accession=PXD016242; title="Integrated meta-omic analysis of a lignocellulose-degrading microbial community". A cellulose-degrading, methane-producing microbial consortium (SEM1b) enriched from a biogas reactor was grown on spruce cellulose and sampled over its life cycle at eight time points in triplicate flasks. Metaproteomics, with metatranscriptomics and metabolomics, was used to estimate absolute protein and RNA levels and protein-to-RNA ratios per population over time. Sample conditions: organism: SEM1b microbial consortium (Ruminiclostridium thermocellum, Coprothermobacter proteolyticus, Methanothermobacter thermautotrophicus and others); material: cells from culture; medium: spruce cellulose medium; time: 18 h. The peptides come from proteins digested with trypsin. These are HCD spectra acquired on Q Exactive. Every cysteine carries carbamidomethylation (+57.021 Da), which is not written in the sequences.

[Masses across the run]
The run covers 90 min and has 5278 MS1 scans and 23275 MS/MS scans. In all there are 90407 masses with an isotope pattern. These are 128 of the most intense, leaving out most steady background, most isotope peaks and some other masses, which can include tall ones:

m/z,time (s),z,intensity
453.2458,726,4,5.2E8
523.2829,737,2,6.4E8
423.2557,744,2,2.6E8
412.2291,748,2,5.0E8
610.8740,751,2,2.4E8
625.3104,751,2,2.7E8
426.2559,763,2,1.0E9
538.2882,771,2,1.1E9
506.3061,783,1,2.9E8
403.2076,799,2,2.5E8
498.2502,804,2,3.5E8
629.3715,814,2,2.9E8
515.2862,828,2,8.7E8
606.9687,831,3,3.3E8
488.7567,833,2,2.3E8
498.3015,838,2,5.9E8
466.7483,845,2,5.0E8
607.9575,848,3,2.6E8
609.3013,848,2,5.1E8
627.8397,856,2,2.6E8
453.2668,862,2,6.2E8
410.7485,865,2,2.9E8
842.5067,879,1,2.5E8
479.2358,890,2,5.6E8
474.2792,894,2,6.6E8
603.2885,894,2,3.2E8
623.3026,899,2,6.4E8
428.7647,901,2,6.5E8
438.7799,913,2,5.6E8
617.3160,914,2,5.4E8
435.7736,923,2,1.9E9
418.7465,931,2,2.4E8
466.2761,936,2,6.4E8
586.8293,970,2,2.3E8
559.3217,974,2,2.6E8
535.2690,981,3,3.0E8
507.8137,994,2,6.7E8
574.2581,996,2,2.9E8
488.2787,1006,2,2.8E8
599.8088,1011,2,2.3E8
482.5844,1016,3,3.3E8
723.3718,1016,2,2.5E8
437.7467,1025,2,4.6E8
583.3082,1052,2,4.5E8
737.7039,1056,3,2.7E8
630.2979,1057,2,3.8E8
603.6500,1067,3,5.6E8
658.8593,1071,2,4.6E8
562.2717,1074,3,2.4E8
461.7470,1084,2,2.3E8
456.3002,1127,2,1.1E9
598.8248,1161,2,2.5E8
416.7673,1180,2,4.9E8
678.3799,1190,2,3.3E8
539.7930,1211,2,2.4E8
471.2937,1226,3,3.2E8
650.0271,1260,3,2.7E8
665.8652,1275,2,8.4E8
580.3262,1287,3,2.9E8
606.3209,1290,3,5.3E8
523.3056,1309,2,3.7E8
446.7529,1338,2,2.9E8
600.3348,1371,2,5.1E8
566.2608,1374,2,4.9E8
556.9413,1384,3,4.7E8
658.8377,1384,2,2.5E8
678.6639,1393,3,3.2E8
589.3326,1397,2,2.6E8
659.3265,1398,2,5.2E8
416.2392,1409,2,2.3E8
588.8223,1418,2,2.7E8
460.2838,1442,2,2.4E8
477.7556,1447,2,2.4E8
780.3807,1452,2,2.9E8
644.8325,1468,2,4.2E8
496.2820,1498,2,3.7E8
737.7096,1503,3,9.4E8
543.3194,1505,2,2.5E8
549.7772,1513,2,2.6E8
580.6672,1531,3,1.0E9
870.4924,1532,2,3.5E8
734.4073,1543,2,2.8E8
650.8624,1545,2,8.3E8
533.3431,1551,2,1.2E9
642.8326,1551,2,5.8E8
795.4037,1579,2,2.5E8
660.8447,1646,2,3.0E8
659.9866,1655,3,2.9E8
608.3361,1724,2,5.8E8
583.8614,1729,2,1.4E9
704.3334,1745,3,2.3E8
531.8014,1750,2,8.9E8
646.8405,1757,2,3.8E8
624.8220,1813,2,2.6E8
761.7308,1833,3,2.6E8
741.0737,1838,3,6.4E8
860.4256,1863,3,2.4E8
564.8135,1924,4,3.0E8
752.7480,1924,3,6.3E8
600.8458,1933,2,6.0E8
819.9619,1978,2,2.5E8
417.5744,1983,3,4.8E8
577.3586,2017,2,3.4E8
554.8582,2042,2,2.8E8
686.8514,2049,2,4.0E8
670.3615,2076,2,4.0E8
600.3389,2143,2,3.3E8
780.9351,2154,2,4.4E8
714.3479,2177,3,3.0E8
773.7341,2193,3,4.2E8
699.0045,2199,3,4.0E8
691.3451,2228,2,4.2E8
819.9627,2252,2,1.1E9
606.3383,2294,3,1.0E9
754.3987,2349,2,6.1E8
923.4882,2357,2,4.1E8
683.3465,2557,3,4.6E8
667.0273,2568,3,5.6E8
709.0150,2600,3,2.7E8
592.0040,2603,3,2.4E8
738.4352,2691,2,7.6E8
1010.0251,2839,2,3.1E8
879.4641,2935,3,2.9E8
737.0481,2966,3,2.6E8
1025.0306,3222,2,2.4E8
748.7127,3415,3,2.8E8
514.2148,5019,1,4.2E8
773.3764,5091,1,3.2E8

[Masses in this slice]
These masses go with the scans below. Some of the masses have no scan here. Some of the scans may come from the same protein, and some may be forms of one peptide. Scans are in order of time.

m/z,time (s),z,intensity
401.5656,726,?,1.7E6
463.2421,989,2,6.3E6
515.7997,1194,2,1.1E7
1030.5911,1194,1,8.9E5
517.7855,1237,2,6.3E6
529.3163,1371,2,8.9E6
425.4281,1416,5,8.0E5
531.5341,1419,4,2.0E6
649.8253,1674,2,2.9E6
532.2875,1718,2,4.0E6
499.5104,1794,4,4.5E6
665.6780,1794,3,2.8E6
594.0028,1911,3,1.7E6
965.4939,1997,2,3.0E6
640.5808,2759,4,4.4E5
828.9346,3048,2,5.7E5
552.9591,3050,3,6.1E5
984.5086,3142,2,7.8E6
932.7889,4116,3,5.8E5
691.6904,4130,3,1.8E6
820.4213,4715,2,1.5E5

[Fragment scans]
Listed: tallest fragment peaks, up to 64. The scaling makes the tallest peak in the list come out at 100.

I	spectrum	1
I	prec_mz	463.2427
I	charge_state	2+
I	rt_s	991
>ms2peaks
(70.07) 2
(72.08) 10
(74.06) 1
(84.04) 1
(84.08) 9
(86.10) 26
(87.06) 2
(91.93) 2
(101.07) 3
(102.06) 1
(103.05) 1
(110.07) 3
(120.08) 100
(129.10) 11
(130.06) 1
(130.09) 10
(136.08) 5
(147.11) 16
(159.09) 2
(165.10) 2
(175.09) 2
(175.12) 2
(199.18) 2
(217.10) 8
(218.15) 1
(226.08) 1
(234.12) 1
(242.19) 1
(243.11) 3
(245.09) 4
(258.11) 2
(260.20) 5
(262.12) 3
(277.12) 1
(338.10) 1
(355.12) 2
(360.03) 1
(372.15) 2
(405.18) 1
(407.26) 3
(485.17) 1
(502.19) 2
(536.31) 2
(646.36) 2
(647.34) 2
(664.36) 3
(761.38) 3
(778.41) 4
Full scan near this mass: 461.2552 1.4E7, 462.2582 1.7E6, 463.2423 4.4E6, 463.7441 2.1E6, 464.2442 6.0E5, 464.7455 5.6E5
Ion assignments: 147.11 y1 +K, 260.20 y2 +L, 407.26 y3 +F, 536.31 y4 +E, 664.36 y5 +Q, 778.41 y6 +N, 262.12 b2 +FN, 129.10 y1-H2O, 130.09 y1-NH3, 242.19 y2-H2O, 646.36 y5-H2O, 647.34 y5-NH3, 761.38 y6-NH3, 245.09 b2-NH3, 502.19 b4-NH3, 234.12 a2, 243.11 int NQ, 258.11 int QE, 277.12 int EF, 372.15 int NQE, 405.18 int QEF, 84.04 E-H2O immonium, 84.08 K-NH3 immonium, 86.10 L/I immonium, 87.06 N immonium, 101.07 Q immonium, 102.06 E immonium, 120.08 F immonium
Putative peptide: FNQEFLK [0.99]
From: Amidohydrolase family (COPRO5265_1117, B5Y9H8, Coprothermobacter proteolyticus)

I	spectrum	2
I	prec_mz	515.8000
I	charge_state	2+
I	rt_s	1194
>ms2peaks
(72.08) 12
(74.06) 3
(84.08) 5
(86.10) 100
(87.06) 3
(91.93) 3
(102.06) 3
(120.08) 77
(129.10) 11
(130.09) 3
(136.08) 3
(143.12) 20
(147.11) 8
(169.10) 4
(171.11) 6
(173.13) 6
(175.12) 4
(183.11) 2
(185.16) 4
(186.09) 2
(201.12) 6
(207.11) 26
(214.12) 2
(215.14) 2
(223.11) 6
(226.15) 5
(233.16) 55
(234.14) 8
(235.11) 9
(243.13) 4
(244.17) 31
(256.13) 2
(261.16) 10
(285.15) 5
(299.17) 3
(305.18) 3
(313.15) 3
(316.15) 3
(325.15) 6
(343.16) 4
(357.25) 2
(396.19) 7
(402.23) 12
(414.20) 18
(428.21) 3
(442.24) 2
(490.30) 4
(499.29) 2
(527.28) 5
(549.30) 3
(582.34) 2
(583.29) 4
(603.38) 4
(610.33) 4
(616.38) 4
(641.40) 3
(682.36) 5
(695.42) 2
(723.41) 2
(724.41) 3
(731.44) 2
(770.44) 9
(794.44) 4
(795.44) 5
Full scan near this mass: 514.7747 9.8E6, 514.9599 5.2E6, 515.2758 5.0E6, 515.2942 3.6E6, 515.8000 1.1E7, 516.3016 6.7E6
Ion assignments: 147.11 y1 +K, 244.17 y2 +P, 357.25 y3 +I, 641.40 y6 +VNA, 770.44 y7 +E, 261.16 b2 +FI, 129.10 y1-H2O, 130.09 y1-NH3, 226.15 y2-H2O, 233.16 a2, 186.09 int NA, 214.12 int VN, 215.14 int IE-CO, 243.13 int IE, 285.15 int VNA, 299.17 int NAI, 325.15 int EVN-H2O, 343.16 int EVN, 414.20 int EVNA, 72.08 V immonium, 84.08 K-NH3 immonium, 86.10 L/I immonium, 87.06 N immonium, 102.06 E immonium, 120.08 F immonium
Putative peptide: FIEVNAIPK [0.95]
From: Amidohydrolase family (COPRO5265_1117, B5Y9H8, Coprothermobacter proteolyticus)

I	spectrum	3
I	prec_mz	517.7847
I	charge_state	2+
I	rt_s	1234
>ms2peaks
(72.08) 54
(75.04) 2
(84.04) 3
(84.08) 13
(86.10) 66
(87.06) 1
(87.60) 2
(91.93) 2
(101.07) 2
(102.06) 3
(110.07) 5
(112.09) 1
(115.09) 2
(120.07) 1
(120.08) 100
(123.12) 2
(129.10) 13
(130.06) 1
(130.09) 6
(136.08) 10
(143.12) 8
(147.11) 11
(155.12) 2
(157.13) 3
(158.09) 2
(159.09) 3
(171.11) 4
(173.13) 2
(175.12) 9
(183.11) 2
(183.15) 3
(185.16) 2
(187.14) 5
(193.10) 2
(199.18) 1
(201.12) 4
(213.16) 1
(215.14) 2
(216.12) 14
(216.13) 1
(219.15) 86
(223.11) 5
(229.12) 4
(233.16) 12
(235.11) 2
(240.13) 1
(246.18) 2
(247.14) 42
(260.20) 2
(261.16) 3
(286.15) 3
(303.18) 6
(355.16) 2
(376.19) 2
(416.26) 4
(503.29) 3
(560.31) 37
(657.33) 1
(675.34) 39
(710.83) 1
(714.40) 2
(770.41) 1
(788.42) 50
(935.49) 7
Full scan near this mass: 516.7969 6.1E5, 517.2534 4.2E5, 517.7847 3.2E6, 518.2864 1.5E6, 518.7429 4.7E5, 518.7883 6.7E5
Ion assignments: 175.12 y1 +R, 303.18 y3 +GA, 416.26 y4 +L, 503.29 y5 +S, 560.31 y6 +G, 675.34 y7 +D, 788.42 y8 +L, 935.49 y9 +F, 247.14 b2 +VF, 158.09 y1-NH3, 286.15 y3-NH3, 657.33 y7-H2O, 770.41 y8-H2O, 219.15 a2, 143.12 int LG-CO, 171.11 int LG, 173.13 int SL-CO, 183.11 int SL-H2O, 201.12 int SL, 229.12 int LD, 233.16 int FL-CO, 261.16 int FL, 376.19 int FLD, 72.08 V immonium, 86.10 L/I immonium, 112.09 R-NH3 immonium, 120.08 F immonium
Putative peptide: VFLDGSLGAR [0.99]
From: Amidohydrolase family (COPRO5265_1117, B5Y9H8, Coprothermobacter proteolyticus)

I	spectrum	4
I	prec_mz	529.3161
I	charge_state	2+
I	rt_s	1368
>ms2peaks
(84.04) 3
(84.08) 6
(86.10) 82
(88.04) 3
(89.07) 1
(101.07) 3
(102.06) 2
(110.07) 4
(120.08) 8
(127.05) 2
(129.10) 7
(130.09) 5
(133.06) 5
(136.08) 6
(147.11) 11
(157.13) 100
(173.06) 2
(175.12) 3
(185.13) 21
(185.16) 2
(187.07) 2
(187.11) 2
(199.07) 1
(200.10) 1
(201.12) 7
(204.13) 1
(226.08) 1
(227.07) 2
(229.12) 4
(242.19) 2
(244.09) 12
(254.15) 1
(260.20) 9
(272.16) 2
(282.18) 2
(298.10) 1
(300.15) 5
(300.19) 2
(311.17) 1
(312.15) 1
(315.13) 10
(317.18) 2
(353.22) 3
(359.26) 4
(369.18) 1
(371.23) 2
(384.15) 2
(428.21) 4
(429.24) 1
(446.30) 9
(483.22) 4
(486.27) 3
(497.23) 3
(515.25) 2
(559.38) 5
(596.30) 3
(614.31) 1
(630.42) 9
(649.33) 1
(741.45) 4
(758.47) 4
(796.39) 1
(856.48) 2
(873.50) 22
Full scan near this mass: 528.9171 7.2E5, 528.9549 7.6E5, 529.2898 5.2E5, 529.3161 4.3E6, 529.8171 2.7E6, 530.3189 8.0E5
Ion assignments: 147.11 y1 +K, 260.20 y2 +L, 359.26 y3 +V, 446.30 y4 +S, 559.38 y5 +L, 630.42 y6 +A, 758.47 y7 +Q, 873.50 y8 +D, 185.13 b2 +AI, 300.15 b3 +D, 428.21 b4 +Q, 129.10 y1-H2O, 130.09 y1-NH3, 242.19 y2-H2O, 741.45 y7-NH3, 371.23 y7-NH3++, 856.48 y8-NH3, 157.13 a2, 272.16 a3, 187.11 int SV, 200.10 int QA, 201.12 int LS, 229.12 int ID, 244.09 int DQ, 282.18 int LSV-H2O, 300.19 int LSV, 315.13 int DQA, 84.04 Q-NH3 immonium, 84.08 K-NH3 immonium, 86.10 L/I immonium, 88.04 D immonium, 101.07 Q immonium
Putative peptide: AIDQALSVLK [0.99]
From: Amidohydrolase family (COPRO5265_1117, B5Y9H8, Coprothermobacter proteolyticus)

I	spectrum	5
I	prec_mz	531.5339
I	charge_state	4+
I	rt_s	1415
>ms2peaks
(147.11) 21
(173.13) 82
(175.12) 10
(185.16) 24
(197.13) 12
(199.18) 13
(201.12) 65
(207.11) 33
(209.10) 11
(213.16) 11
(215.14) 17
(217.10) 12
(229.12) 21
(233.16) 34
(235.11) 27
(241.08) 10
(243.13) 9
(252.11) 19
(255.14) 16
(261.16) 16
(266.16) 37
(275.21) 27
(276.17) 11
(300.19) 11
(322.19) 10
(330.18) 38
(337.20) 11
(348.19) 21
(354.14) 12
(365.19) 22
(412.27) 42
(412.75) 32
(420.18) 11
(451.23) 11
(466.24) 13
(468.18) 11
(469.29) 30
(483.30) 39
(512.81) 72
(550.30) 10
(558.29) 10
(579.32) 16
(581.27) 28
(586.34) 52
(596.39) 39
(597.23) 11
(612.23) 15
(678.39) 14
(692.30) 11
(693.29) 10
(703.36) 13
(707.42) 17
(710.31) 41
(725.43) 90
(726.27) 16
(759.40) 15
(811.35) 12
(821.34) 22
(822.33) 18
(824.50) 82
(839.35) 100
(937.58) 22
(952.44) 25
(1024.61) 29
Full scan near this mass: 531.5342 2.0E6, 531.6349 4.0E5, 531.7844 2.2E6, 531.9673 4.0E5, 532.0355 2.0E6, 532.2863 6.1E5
Ion assignments: 147.11 y1 +K, 275.21 y2 +K, 412.27 y3 +H, 483.30 y4 +A, 596.39 y5 +L, 725.43 y6 +E, 824.50 y7 +V, 412.75 y7++, 937.58 y8 +L, 469.29 y8++, 1024.61 y9 +S, 512.81 y9++, 586.34 y10++ +F, 365.19 b3 +LNH, 466.24 b4 +T, 581.27 b5 +D, 710.31 b6 +E, 839.35 b7 +E, 420.18 b7++, 952.44 b8 +L, 692.30 b6-H2O, 693.29 b6-NH3, 821.34 b7-H2O, 822.33 b7-NH3, 337.20 a3, 811.35 a7, 173.13 int SL-CO, 185.16 int LV-CO, 201.12 int SL, 207.11 int FS-CO, 209.10 int AH, 213.16 int LV, 215.14 int EL-CO, 217.10 int FS-H2O, 229.12 int VE, 233.16 int LF-CO, 235.11 int FS, 243.13 int EL, 252.11 int NH, 261.16 int LF, 266.16 int HK, 300.19 int SLV, 322.19 int LAH, 330.18 int LFS-H2O, 348.19 int LFS, 354.14 int HTD, 451.23 int ELAH, 468.18 int NHTD
Putative peptide: LNHTDEELFSLVELAHKK [0.99]
From: Amidohydrolase family (COPRO5265_1117, B5Y9H8, Coprothermobacter proteolyticus)

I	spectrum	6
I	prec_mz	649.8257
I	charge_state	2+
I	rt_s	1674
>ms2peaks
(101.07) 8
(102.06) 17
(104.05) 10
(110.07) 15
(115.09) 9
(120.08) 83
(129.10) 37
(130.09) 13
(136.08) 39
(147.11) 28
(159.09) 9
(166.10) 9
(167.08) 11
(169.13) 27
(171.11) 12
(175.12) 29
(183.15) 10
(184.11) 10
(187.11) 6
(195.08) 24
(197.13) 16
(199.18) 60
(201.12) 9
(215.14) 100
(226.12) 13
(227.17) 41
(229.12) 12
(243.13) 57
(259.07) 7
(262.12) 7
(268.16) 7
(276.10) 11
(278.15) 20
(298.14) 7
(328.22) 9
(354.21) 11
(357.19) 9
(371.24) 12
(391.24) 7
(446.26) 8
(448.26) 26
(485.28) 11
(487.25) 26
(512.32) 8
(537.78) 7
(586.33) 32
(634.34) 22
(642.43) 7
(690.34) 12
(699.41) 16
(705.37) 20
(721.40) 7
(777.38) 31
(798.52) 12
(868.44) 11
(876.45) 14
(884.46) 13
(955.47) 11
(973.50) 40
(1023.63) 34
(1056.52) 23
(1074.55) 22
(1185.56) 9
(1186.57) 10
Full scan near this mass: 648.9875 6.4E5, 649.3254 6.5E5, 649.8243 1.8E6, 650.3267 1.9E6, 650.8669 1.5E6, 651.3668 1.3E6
Ion assignments: 147.11 y1 +K, 278.15 y2 +M, 391.24 y3 +L, 448.26 y4 +G, 634.34 y5 +W, 705.37 y6 +A, 868.44 y7 +Y, 955.47 y8 +S, 1056.52 y9 +T, 1185.56 y10 +E, 243.13 b2 +IE, 129.10 y1-H2O, 130.09 y1-NH3, 215.14 a2, 357.19 int WGL, 102.06 E immonium, 104.05 M immonium, 136.08 Y immonium, 159.09 W immonium, 1186.57 y10 isotope
Putative peptide: IETSYAWGLMK [0.99]
From: Amidohydrolase family (COPRO5265_1117, B5Y9H8, Coprothermobacter proteolyticus)

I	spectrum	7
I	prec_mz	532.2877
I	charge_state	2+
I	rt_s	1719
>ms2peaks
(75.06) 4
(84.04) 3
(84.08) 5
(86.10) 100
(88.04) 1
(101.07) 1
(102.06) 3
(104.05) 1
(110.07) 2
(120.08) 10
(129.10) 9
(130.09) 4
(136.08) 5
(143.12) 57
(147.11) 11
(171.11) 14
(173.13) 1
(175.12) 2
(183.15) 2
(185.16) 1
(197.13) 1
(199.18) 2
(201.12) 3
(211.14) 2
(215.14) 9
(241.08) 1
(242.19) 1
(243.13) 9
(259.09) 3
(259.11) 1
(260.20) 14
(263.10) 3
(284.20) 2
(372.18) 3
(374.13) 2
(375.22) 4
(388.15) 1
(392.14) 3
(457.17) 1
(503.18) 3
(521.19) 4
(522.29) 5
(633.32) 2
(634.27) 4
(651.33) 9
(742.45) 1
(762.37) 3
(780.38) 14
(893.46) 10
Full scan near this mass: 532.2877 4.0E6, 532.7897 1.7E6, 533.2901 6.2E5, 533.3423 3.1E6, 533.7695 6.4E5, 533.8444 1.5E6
Ion assignments: 147.11 y1 +K, 260.20 y2 +I, 375.22 y3 +D, 522.29 y4 +F, 651.33 y5 +E, 780.38 y6 +E, 893.46 y7 +I, 171.11 b2 +GI, 284.20 b3 +I, 129.10 y1-H2O, 130.09 y1-NH3, 242.19 y2-H2O, 633.32 y5-H2O, 762.37 y6-H2O, 143.12 a2, 215.14 int IE-CO, 241.08 int EE-H2O, 243.13 int IE, 259.09 int EE, 263.10 int FD, 372.18 int IEE, 374.13 int EFD-H2O, 392.14 int EFD, 521.19 int EEFD, 84.04 E-H2O immonium, 84.08 K-NH3 immonium, 86.10 L/I immonium, 88.04 D immonium, 102.06 E immonium, 120.08 F immonium
Putative peptide: GIIEEFDIK [0.99]
From: Stage 0 sporulation protein A homolog (Cthe_1805, A3DGE7, Acetivibrio thermocellus)

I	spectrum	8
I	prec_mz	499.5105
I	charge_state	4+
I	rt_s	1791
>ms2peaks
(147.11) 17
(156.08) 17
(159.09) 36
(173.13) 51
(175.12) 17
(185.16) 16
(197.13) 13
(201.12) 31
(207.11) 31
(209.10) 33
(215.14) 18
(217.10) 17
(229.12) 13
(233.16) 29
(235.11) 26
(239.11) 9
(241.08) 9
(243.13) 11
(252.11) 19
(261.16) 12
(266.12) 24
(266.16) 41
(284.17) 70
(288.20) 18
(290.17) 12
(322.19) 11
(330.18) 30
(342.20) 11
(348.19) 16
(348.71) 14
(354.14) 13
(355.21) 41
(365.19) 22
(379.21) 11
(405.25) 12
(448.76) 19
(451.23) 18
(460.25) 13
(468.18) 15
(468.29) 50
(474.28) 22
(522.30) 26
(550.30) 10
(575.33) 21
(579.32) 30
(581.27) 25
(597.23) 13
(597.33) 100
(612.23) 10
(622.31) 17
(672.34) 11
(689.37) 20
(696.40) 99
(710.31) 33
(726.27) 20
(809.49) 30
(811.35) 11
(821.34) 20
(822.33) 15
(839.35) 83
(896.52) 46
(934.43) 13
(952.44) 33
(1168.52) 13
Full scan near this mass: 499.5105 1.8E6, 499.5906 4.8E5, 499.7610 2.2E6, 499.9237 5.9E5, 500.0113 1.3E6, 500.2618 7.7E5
Relative to scan 5, this peptide measures about 128.09 Da lighter. Shared peaks include scan 5's b3, b5, b6, b7, b8 and y1. Shifted by that mass: scan 5's y3 to 284.17 (y2 here), y4 to 355.21 (y3 here), y5 to 468.29 (y4 here), y6 to 597.33 (y5 here), y7 to 696.40 (y6 here).
Ion assignments: 147.11 y1 +K, 284.17 y2 +H, 355.21 y3 +A, 468.29 y4 +L, 597.33 y5 +E, 696.40 y6 +V, 348.71 y6++, 809.49 y7 +L, 405.25 y7++, 896.52 y8 +S, 448.76 y8++, 522.30 y9++ +F, 365.19 b3 +LNH, 581.27 b5 +TD, 710.31 b6 +E, 839.35 b7 +E, 952.44 b8 +L, 266.16 y2-H2O, 579.32 y5-H2O, 290.17 y5-H2O++, 821.34 b7-H2O, 822.33 b7-NH3, 934.43 b8-H2O, 1168.52 b10-H2O, 811.35 a7, 173.13 int SL-CO, 201.12 int SL, 207.11 int FS-CO, 209.10 int AH, 215.14 int EL-CO, 217.10 int FS-H2O, 229.12 int VE, 233.16 int LF-CO, 235.11 int FS, 239.11 int HT, 243.13 int EL, 252.11 int NH, 261.16 int LF, 322.19 int LAH, 330.18 int LFS-H2O, 342.20 int LVE, 348.19 int LFS, 354.14 int HTD, 451.23 int ELAH, 468.18 int NHTD
Putative peptide: LNHTDEELFSLVELAHK [0.99]
From: Amidohydrolase family (COPRO5265_1117, B5Y9H8, Coprothermobacter proteolyticus)

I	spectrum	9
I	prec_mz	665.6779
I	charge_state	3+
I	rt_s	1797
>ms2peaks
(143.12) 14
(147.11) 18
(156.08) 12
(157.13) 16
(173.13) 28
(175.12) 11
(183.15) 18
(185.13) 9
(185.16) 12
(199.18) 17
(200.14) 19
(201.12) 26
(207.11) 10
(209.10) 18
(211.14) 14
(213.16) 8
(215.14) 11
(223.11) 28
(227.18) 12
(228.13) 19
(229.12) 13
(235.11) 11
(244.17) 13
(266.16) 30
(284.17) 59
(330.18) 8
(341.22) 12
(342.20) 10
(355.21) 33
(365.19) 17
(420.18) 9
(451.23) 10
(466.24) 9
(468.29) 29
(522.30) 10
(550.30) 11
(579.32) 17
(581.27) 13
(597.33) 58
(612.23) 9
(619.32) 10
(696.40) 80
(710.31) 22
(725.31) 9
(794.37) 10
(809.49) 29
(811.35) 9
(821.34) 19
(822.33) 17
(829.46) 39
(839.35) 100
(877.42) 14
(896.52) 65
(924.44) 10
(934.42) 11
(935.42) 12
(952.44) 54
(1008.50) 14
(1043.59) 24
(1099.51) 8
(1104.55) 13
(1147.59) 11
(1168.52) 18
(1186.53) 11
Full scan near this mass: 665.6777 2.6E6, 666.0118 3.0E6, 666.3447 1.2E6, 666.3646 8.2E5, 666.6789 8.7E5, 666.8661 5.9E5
Same neutral mass as scan 8, in a different charge state and at about the same time. Shared peaks include scan 8's y2, y3, y4, y5, y6, y7, y8 and y9++.
Ion assignments: 147.11 y1 +K, 284.17 y2 +H, 355.21 y3 +A, 468.29 y4 +L, 597.33 y5 +E, 696.40 y6 +V, 809.49 y7 +L, 896.52 y8 +S, 1043.59 y9 +F, 522.30 y9++, 228.13 b2 +LN, 365.19 b3 +H, 466.24 b4 +T, 581.27 b5 +D, 710.31 b6 +E, 839.35 b7 +E, 420.18 b7++, 952.44 b8 +L, 1099.51 b9 +F, 1186.53 b10 +S, 266.16 y2-H2O, 579.32 y5-H2O, 821.34 b7-H2O, 822.33 b7-NH3, 934.42 b8-H2O, 935.42 b8-NH3, 1168.52 b10-H2O, 200.14 a2, 811.35 a7, 924.44 a8, 157.13 int LA-CO, 173.13 int SL-CO, 185.13 int LA, 185.16 int LV-CO, 201.12 int SL, 207.11 int FS-CO, 209.10 int AH, 213.16 int LV, 229.12 int VE, 235.11 int FS, 342.20 int LVE, 451.23 int ELAH
Putative peptide: LNHTDEELFSLVELAHK [0.99]
From: Amidohydrolase family (COPRO5265_1117, B5Y9H8, Coprothermobacter proteolyticus)

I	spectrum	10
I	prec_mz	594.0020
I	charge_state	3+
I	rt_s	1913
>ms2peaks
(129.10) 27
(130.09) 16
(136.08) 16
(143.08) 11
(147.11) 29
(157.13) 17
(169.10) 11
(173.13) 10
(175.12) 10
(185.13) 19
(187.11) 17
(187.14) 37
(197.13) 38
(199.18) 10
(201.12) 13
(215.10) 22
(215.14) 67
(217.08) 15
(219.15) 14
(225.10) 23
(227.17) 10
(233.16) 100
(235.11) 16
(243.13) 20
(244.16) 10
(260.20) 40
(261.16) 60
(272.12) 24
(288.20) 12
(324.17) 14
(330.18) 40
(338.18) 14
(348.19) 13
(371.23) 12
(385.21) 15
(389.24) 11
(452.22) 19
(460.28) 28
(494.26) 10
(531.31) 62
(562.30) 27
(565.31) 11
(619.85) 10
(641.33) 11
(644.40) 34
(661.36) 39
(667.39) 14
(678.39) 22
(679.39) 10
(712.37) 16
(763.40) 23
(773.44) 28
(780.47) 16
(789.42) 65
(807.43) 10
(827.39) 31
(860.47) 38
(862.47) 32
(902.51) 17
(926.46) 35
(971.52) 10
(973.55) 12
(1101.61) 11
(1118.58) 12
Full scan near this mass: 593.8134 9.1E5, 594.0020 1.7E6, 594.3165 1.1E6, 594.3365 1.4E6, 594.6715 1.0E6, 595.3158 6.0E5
Ion assignments: 147.11 y1 +K, 260.20 y2 +L, 389.24 y3 +E, 460.28 y4 +A, 531.31 y5 +A, 644.40 y6 +I, 773.44 y7 +E, 860.47 y8 +S, 973.55 y9 +I, 1101.61 y10 +Q, 243.13 b2 +EL, 807.43 b7, 129.10 y1-H2O, 130.09 y1-NH3, 371.23 y3-H2O, 562.30 b5-H2O, 661.36 b6-H2O, 789.42 b7-H2O, 902.51 b8-H2O, 1118.58 b10-H2O, 215.14 a2, 272.12 int AAE, 324.17 int SHV, 338.18 int ISH, 385.21 int EIAA, 452.22 int SHVQ
Putative peptide: ELISHVQISEIAAELK [0.99]
From: Stage 0 sporulation protein A homolog (Cthe_1805, A3DGE7, Acetivibrio thermocellus)

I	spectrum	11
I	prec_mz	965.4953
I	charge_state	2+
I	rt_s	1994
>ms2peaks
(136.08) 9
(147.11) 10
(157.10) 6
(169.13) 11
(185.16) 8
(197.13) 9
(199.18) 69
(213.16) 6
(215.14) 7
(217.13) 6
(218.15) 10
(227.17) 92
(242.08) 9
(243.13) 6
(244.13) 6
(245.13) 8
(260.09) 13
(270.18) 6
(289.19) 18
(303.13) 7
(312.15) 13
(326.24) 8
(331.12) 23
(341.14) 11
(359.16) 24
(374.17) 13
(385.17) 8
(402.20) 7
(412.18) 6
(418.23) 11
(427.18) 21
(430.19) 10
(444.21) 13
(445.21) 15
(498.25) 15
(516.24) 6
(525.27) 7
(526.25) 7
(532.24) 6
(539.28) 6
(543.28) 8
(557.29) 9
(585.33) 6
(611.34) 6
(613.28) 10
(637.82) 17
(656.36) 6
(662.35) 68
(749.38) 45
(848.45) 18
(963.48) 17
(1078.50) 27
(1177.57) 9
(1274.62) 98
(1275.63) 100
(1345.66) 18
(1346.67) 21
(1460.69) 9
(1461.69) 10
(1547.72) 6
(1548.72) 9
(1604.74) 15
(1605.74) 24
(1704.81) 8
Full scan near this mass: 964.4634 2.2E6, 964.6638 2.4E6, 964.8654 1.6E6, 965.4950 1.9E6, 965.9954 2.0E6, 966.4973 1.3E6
Ion assignments: 147.11 y1 +K, 218.15 y2 +A, 289.19 y3 +A, 418.23 y4 +E, 662.35 y6 +PF, 749.38 y7 +S, 848.45 y8 +V, 963.48 y9 +D, 1078.50 y10 +D, 1177.57 y11 +V, 1274.62 y12 +P, 637.82 y12++, 1345.66 y13 +A, 1460.69 y14 +D, 1547.72 y15 +S, 1604.74 y16 +G, 227.17 b2 +LL, 326.24 b3 +V, 585.33 b6 +GSD, 656.36 b7 +A, 199.18 a2, 157.10 int VG, 169.13 int PV-CO, 185.16 int LV-CO, 197.13 int PV, 213.16 int LV, 217.13 int PF-CO, 242.08 int GSD-H2O, 244.13 int VGS, 245.13 int PF, 260.09 int GSD, 270.18 int LVG, 312.15 int PVD, 331.12 int GSDA, 359.16 int VGSD, 374.17 int PFE, 427.18 int PVDD, 445.21 int PFEA, 516.24 int PFEAA, 526.25 int PVDDV, 613.28 int PVDDVS, 1275.63 y12 isotope, 1346.67 y13 isotope, 1461.69 y14 isotope, 1548.72 y15 isotope, 1605.74 y16 isotope
Putative peptide: LLVGSDAPVDDVSPFEAAK [0.99]
From: Amidohydrolase family (COPRO5265_1117, B5Y9H8, Coprothermobacter proteolyticus)

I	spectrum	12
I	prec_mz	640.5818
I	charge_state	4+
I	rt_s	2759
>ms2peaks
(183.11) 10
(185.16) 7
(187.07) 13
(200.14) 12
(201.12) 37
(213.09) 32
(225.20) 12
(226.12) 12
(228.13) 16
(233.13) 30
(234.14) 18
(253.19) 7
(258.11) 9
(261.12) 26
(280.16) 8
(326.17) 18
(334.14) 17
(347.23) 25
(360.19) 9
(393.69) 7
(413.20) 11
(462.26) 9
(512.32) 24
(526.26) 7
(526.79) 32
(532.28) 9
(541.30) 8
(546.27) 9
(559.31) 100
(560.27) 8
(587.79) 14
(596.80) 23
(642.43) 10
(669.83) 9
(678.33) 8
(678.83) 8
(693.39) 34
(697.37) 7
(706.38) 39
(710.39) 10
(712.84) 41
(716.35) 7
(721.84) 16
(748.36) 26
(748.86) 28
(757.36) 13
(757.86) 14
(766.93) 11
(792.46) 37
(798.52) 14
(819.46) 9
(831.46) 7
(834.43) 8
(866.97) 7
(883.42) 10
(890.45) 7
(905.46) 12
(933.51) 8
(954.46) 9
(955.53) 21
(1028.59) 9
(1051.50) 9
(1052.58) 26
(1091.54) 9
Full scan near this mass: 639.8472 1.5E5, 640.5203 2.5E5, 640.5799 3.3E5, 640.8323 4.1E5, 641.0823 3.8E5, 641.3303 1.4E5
Ion assignments: 234.14 y2 +SK, 347.23 y3 +L, 462.26 y4 +D, 559.31 y5 +P, 280.16 y5++, 706.38 y6 +F, 819.46 y7 +L, 933.51 y8 +N, 334.14 b3 +FAD, 697.37 b6 +LHL, 834.43 b7 +H, 905.46 b8 +A, 1091.54 b9 +W, 546.27 b9++, 596.80 b10++ +T, 678.33 b11++ +Y, 721.84 b12++ +S, 757.36 b13++ +A, 541.30 y5-H2O, 587.79 b10-H2O++, 712.84 b12-H2O++, 748.36 b13-H2O++, 183.11 int LS-H2O, 187.07 int AD, 200.14 int LN-CO, 201.12 int LS, 213.09 int PD, 228.13 int LN, 326.17 int PDL, 413.20 int PDLS, 678.83 b11++ isotope, 748.86 b13-H2O++ isotope, 757.86 b13++ isotope
Putative peptide: FADLHLHAWTYSALNLFPDLSK [0.99]
From: Amidohydrolase family (COPRO5265_1117, B5Y9H8, Coprothermobacter proteolyticus)

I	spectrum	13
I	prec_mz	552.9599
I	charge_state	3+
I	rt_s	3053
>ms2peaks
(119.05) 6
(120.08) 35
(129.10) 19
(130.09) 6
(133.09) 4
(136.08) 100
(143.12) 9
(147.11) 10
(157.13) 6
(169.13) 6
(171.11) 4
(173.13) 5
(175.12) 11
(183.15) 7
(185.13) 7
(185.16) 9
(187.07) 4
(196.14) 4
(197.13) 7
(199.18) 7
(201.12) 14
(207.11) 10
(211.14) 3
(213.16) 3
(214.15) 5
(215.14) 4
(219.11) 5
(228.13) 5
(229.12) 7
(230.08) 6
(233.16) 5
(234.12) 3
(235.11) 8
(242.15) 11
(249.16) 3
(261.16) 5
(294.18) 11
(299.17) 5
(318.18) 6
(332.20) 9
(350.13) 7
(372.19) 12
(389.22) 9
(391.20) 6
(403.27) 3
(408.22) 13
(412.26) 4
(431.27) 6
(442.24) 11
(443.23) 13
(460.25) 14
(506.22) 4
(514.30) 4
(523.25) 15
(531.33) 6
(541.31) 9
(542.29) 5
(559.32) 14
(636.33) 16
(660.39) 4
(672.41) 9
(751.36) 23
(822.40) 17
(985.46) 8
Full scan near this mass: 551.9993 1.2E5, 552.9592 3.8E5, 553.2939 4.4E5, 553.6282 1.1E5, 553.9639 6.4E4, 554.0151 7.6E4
Ion assignments: 147.11 y1 +K, 294.18 y2 +F, 408.22 y3 +N, 523.25 y4 +D, 636.33 y5 +L, 751.36 y6 +D, 822.40 y7 +A, 985.46 y8 +Y, 242.15 b2 +QL, 389.22 b3 +F, 460.25 b4 +A, 559.32 b5 +V, 672.41 b6 +I, 129.10 y1-H2O, 130.09 y1-NH3, 391.20 y3-NH3, 506.22 y4-NH3, 372.19 b3-NH3, 442.24 b4-H2O, 443.23 b4-NH3, 541.31 b5-H2O, 542.29 b5-NH3, 214.15 a2, 531.33 a5, 143.12 int AV-CO, 171.11 int AV, 185.16 int VI-CO, 187.07 int AD, 201.12 int DL-CO, 207.11 int YA-CO, 213.16 int VI, 219.11 int FA, 229.12 int DL, 230.08 int DN, 233.16 int LF-CO, 235.11 int YA, 261.16 int LF, 318.18 int FAV, 332.20 int LFA, 350.13 int YAD, 431.27 int LFAV, 120.08 F immonium, 136.08 Y immonium
Putative peptide: QLFAVIYADLDNFK [0.99]
From: Stage 0 sporulation protein A homolog (Cthe_1805, A3DGE7, Acetivibrio thermocellus)

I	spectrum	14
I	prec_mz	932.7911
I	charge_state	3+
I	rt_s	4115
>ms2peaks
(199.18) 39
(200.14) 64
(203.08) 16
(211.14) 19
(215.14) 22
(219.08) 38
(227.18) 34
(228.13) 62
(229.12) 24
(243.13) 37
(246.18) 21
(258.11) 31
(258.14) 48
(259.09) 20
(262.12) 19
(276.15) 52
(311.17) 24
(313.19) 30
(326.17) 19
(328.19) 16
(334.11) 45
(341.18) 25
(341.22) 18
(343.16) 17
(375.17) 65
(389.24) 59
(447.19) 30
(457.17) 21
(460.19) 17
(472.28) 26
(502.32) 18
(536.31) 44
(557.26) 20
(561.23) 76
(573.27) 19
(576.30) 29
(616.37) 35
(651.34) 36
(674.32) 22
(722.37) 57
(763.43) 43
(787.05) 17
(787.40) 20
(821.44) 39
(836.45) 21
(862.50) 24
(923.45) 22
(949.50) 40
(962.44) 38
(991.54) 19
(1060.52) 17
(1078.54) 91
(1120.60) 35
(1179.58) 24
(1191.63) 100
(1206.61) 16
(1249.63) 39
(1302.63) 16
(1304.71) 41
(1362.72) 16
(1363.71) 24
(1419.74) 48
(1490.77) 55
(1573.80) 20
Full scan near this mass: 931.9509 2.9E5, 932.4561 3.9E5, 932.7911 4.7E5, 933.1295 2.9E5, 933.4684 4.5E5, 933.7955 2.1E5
Ion assignments: 276.15 y2 +EK, 203.08 b2 +AM, 460.19 b4 +EQ, 573.27 b5 +L, 962.44 b9, 258.14 y2-H2O
Putative peptide: AMEQLGFNAPSGVLLEEEVFNLMEK as its M+1 isotope [0.70] / AMEQLGFNAPSGVLLEEEVFN[Deamidated]LMEK [0.10]
Either deamidation, or the instrument picked a heavier isotope.
From: Amidohydrolase family (COPRO5265_1117, B5Y9H8, Coprothermobacter proteolyticus), if the peptide is right

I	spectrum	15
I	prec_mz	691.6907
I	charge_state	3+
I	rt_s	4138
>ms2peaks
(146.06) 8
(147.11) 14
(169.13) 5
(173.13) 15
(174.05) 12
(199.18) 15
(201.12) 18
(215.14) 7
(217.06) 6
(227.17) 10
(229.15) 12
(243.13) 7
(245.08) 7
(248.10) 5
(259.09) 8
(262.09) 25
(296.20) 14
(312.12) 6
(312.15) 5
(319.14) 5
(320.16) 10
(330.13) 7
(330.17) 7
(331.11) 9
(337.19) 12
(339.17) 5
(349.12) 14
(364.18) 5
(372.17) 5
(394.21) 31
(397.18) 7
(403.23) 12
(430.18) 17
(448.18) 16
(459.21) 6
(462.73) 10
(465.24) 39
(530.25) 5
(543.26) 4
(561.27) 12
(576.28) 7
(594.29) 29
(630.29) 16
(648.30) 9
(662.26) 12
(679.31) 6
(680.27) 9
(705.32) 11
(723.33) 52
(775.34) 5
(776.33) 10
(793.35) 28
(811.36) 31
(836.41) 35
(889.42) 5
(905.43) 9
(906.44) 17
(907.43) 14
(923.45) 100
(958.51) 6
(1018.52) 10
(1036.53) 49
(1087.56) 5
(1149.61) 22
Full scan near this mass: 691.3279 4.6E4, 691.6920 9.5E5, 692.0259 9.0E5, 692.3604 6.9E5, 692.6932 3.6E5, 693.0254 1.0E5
Ion assignments: no ion series assigned
Putative peptide: unassigned

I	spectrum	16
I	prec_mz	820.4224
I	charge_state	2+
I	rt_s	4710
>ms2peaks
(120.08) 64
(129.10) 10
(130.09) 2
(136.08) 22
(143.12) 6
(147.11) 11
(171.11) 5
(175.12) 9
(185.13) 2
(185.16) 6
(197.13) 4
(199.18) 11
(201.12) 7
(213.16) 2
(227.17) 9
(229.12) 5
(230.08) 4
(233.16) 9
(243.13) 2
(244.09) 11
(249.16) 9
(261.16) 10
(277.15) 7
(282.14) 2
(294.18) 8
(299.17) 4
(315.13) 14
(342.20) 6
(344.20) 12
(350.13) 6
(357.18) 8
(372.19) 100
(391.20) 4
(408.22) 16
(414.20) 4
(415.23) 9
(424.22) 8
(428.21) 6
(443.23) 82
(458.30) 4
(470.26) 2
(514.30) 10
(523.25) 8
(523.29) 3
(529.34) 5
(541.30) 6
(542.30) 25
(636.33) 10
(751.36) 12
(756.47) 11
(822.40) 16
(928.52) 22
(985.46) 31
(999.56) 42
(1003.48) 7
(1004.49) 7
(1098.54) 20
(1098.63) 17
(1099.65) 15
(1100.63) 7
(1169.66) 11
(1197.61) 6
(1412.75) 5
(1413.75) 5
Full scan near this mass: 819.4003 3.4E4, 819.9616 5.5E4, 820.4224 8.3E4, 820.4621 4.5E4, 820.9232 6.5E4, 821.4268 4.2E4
Against scan 13, this peptide measures about 17.03 Da lighter. Recurring here: that scan's y1, y2, y3, y4, y5, y6, y7 and y8. Moved by the same mass: that scan's b3 to 372.19, b4 to 443.23, b5 to 542.30.
Ion assignments: 147.11 y1 +K, 294.18 y2 +F, 408.22 y3 +N, 523.25 y4 +D, 636.33 y5 +L, 751.36 y6 +D, 822.40 y7 +A, 985.46 y8 +Y, 1098.54 y9 +I, 1197.61 y10 +V, 372.19 b3 +[Gln->pyro-Glu]-QLF, 443.23 b4 +A, 542.30 b5 +V, 129.10 y1-H2O, 130.09 y1-NH3, 277.15 y2-NH3, 391.20 y3-NH3, 197.13 a2, 344.20 a3, 415.23 a4, 514.30 a5, 143.12 int AV-CO, 171.11 int AV, 185.16 int VI-CO, 201.12 int DL-CO, 213.16 int VI, 229.12 int DL, 230.08 int DN, 233.16 int LF-CO, 261.16 int LF, 350.13 int YAD, 120.08 F immonium, 136.08 Y immonium
Putative peptide: [Gln->pyro-Glu]-QLFAVIYADLDNFK [0.99]
From: Stage 0 sporulation protein A homolog (Cthe_1805, A3DGE7, Acetivibrio thermocellus)
Probably co-isolated: LLDQAVAGDNIGALLR, 2+, precursor 819.96. Ions: 175.12 y1, 227.17 b2, 342.20 b3, 470.26 b4, 529.34 y5, 541.30 b5, 756.47 y7, 928.52 y9, 999.56 y10, 1098.63 y11, 1169.66 y12, 1412.75 y14

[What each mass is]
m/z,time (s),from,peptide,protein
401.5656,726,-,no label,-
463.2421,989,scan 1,FNQEFLK,Amidohydrolase family (B5Y9H8)
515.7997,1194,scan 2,FIEVNAIPK,Amidohydrolase family (B5Y9H8)
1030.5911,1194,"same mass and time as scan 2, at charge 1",FIEVNAIPK,Amidohydrolase family (B5Y9H8)
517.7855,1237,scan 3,VFLDGSLGAR,Amidohydrolase family (B5Y9H8)
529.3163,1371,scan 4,AIDQALSVLK,Amidohydrolase family (B5Y9H8)
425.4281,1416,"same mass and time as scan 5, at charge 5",LNHTDEELFSLVELAHKK,Amidohydrolase family (B5Y9H8)
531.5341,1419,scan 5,LNHTDEELFSLVELAHKK,Amidohydrolase family (B5Y9H8)
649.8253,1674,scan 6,IETSYAWGLMK,Amidohydrolase family (B5Y9H8)
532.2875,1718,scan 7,GIIEEFDIK,Stage 0 sporulation protein A homolog (A3DGE7)
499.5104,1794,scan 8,LNHTDEELFSLVELAHK,Amidohydrolase family (B5Y9H8)
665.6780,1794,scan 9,LNHTDEELFSLVELAHK,Amidohydrolase family (B5Y9H8)
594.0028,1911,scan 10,ELISHVQISEIAAELK,Stage 0 sporulation protein A homolog (A3DGE7)
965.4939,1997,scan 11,LLVGSDAPVDDVSPFEAAK,Amidohydrolase family (B5Y9H8)
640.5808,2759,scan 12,FADLHLHAWTYSALNLFPDLSK,Amidohydrolase family (B5Y9H8)
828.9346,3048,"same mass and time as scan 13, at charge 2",QLFAVIYADLDNFK,Stage 0 sporulation protein A homolog (A3DGE7)
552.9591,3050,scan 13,QLFAVIYADLDNFK,Stage 0 sporulation protein A homolog (A3DGE7)
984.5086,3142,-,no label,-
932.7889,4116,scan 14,AMEQLGFNAPSGVLLEEEVFNLMEK as its M+1 isotope (uncertain),"Amidohydrolase family (B5Y9H8), if the peptide is right"
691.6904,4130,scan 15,no label,-
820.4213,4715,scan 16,[Gln->pyro-Glu]-QLFAVIYADLDNFK,Stage 0 sporulation protein A homolog (A3DGE7)

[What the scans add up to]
- Scans 1, 2, 3, 4, 5, 6, 8, 9, 11 and 12: 9 peptides of Amidohydrolase family (COPRO5265_1117, B5Y9H8, Coprothermobacter proteolyticus). These scans cover residues 3-24, 49-55, 115-123, 176-185, 203-220, 233-242, 293-303 and 309-327 of its 361 residues. Scan 14 may belong here too.
- Scans 7, 10, 13 and 16: 3 peptides of Stage 0 sporulation protein A homolog (Cthe_1805, A3DGE7, Acetivibrio thermocellus). These scans cover residues 154-167, 226-234 and 277-292 of its 310 residues.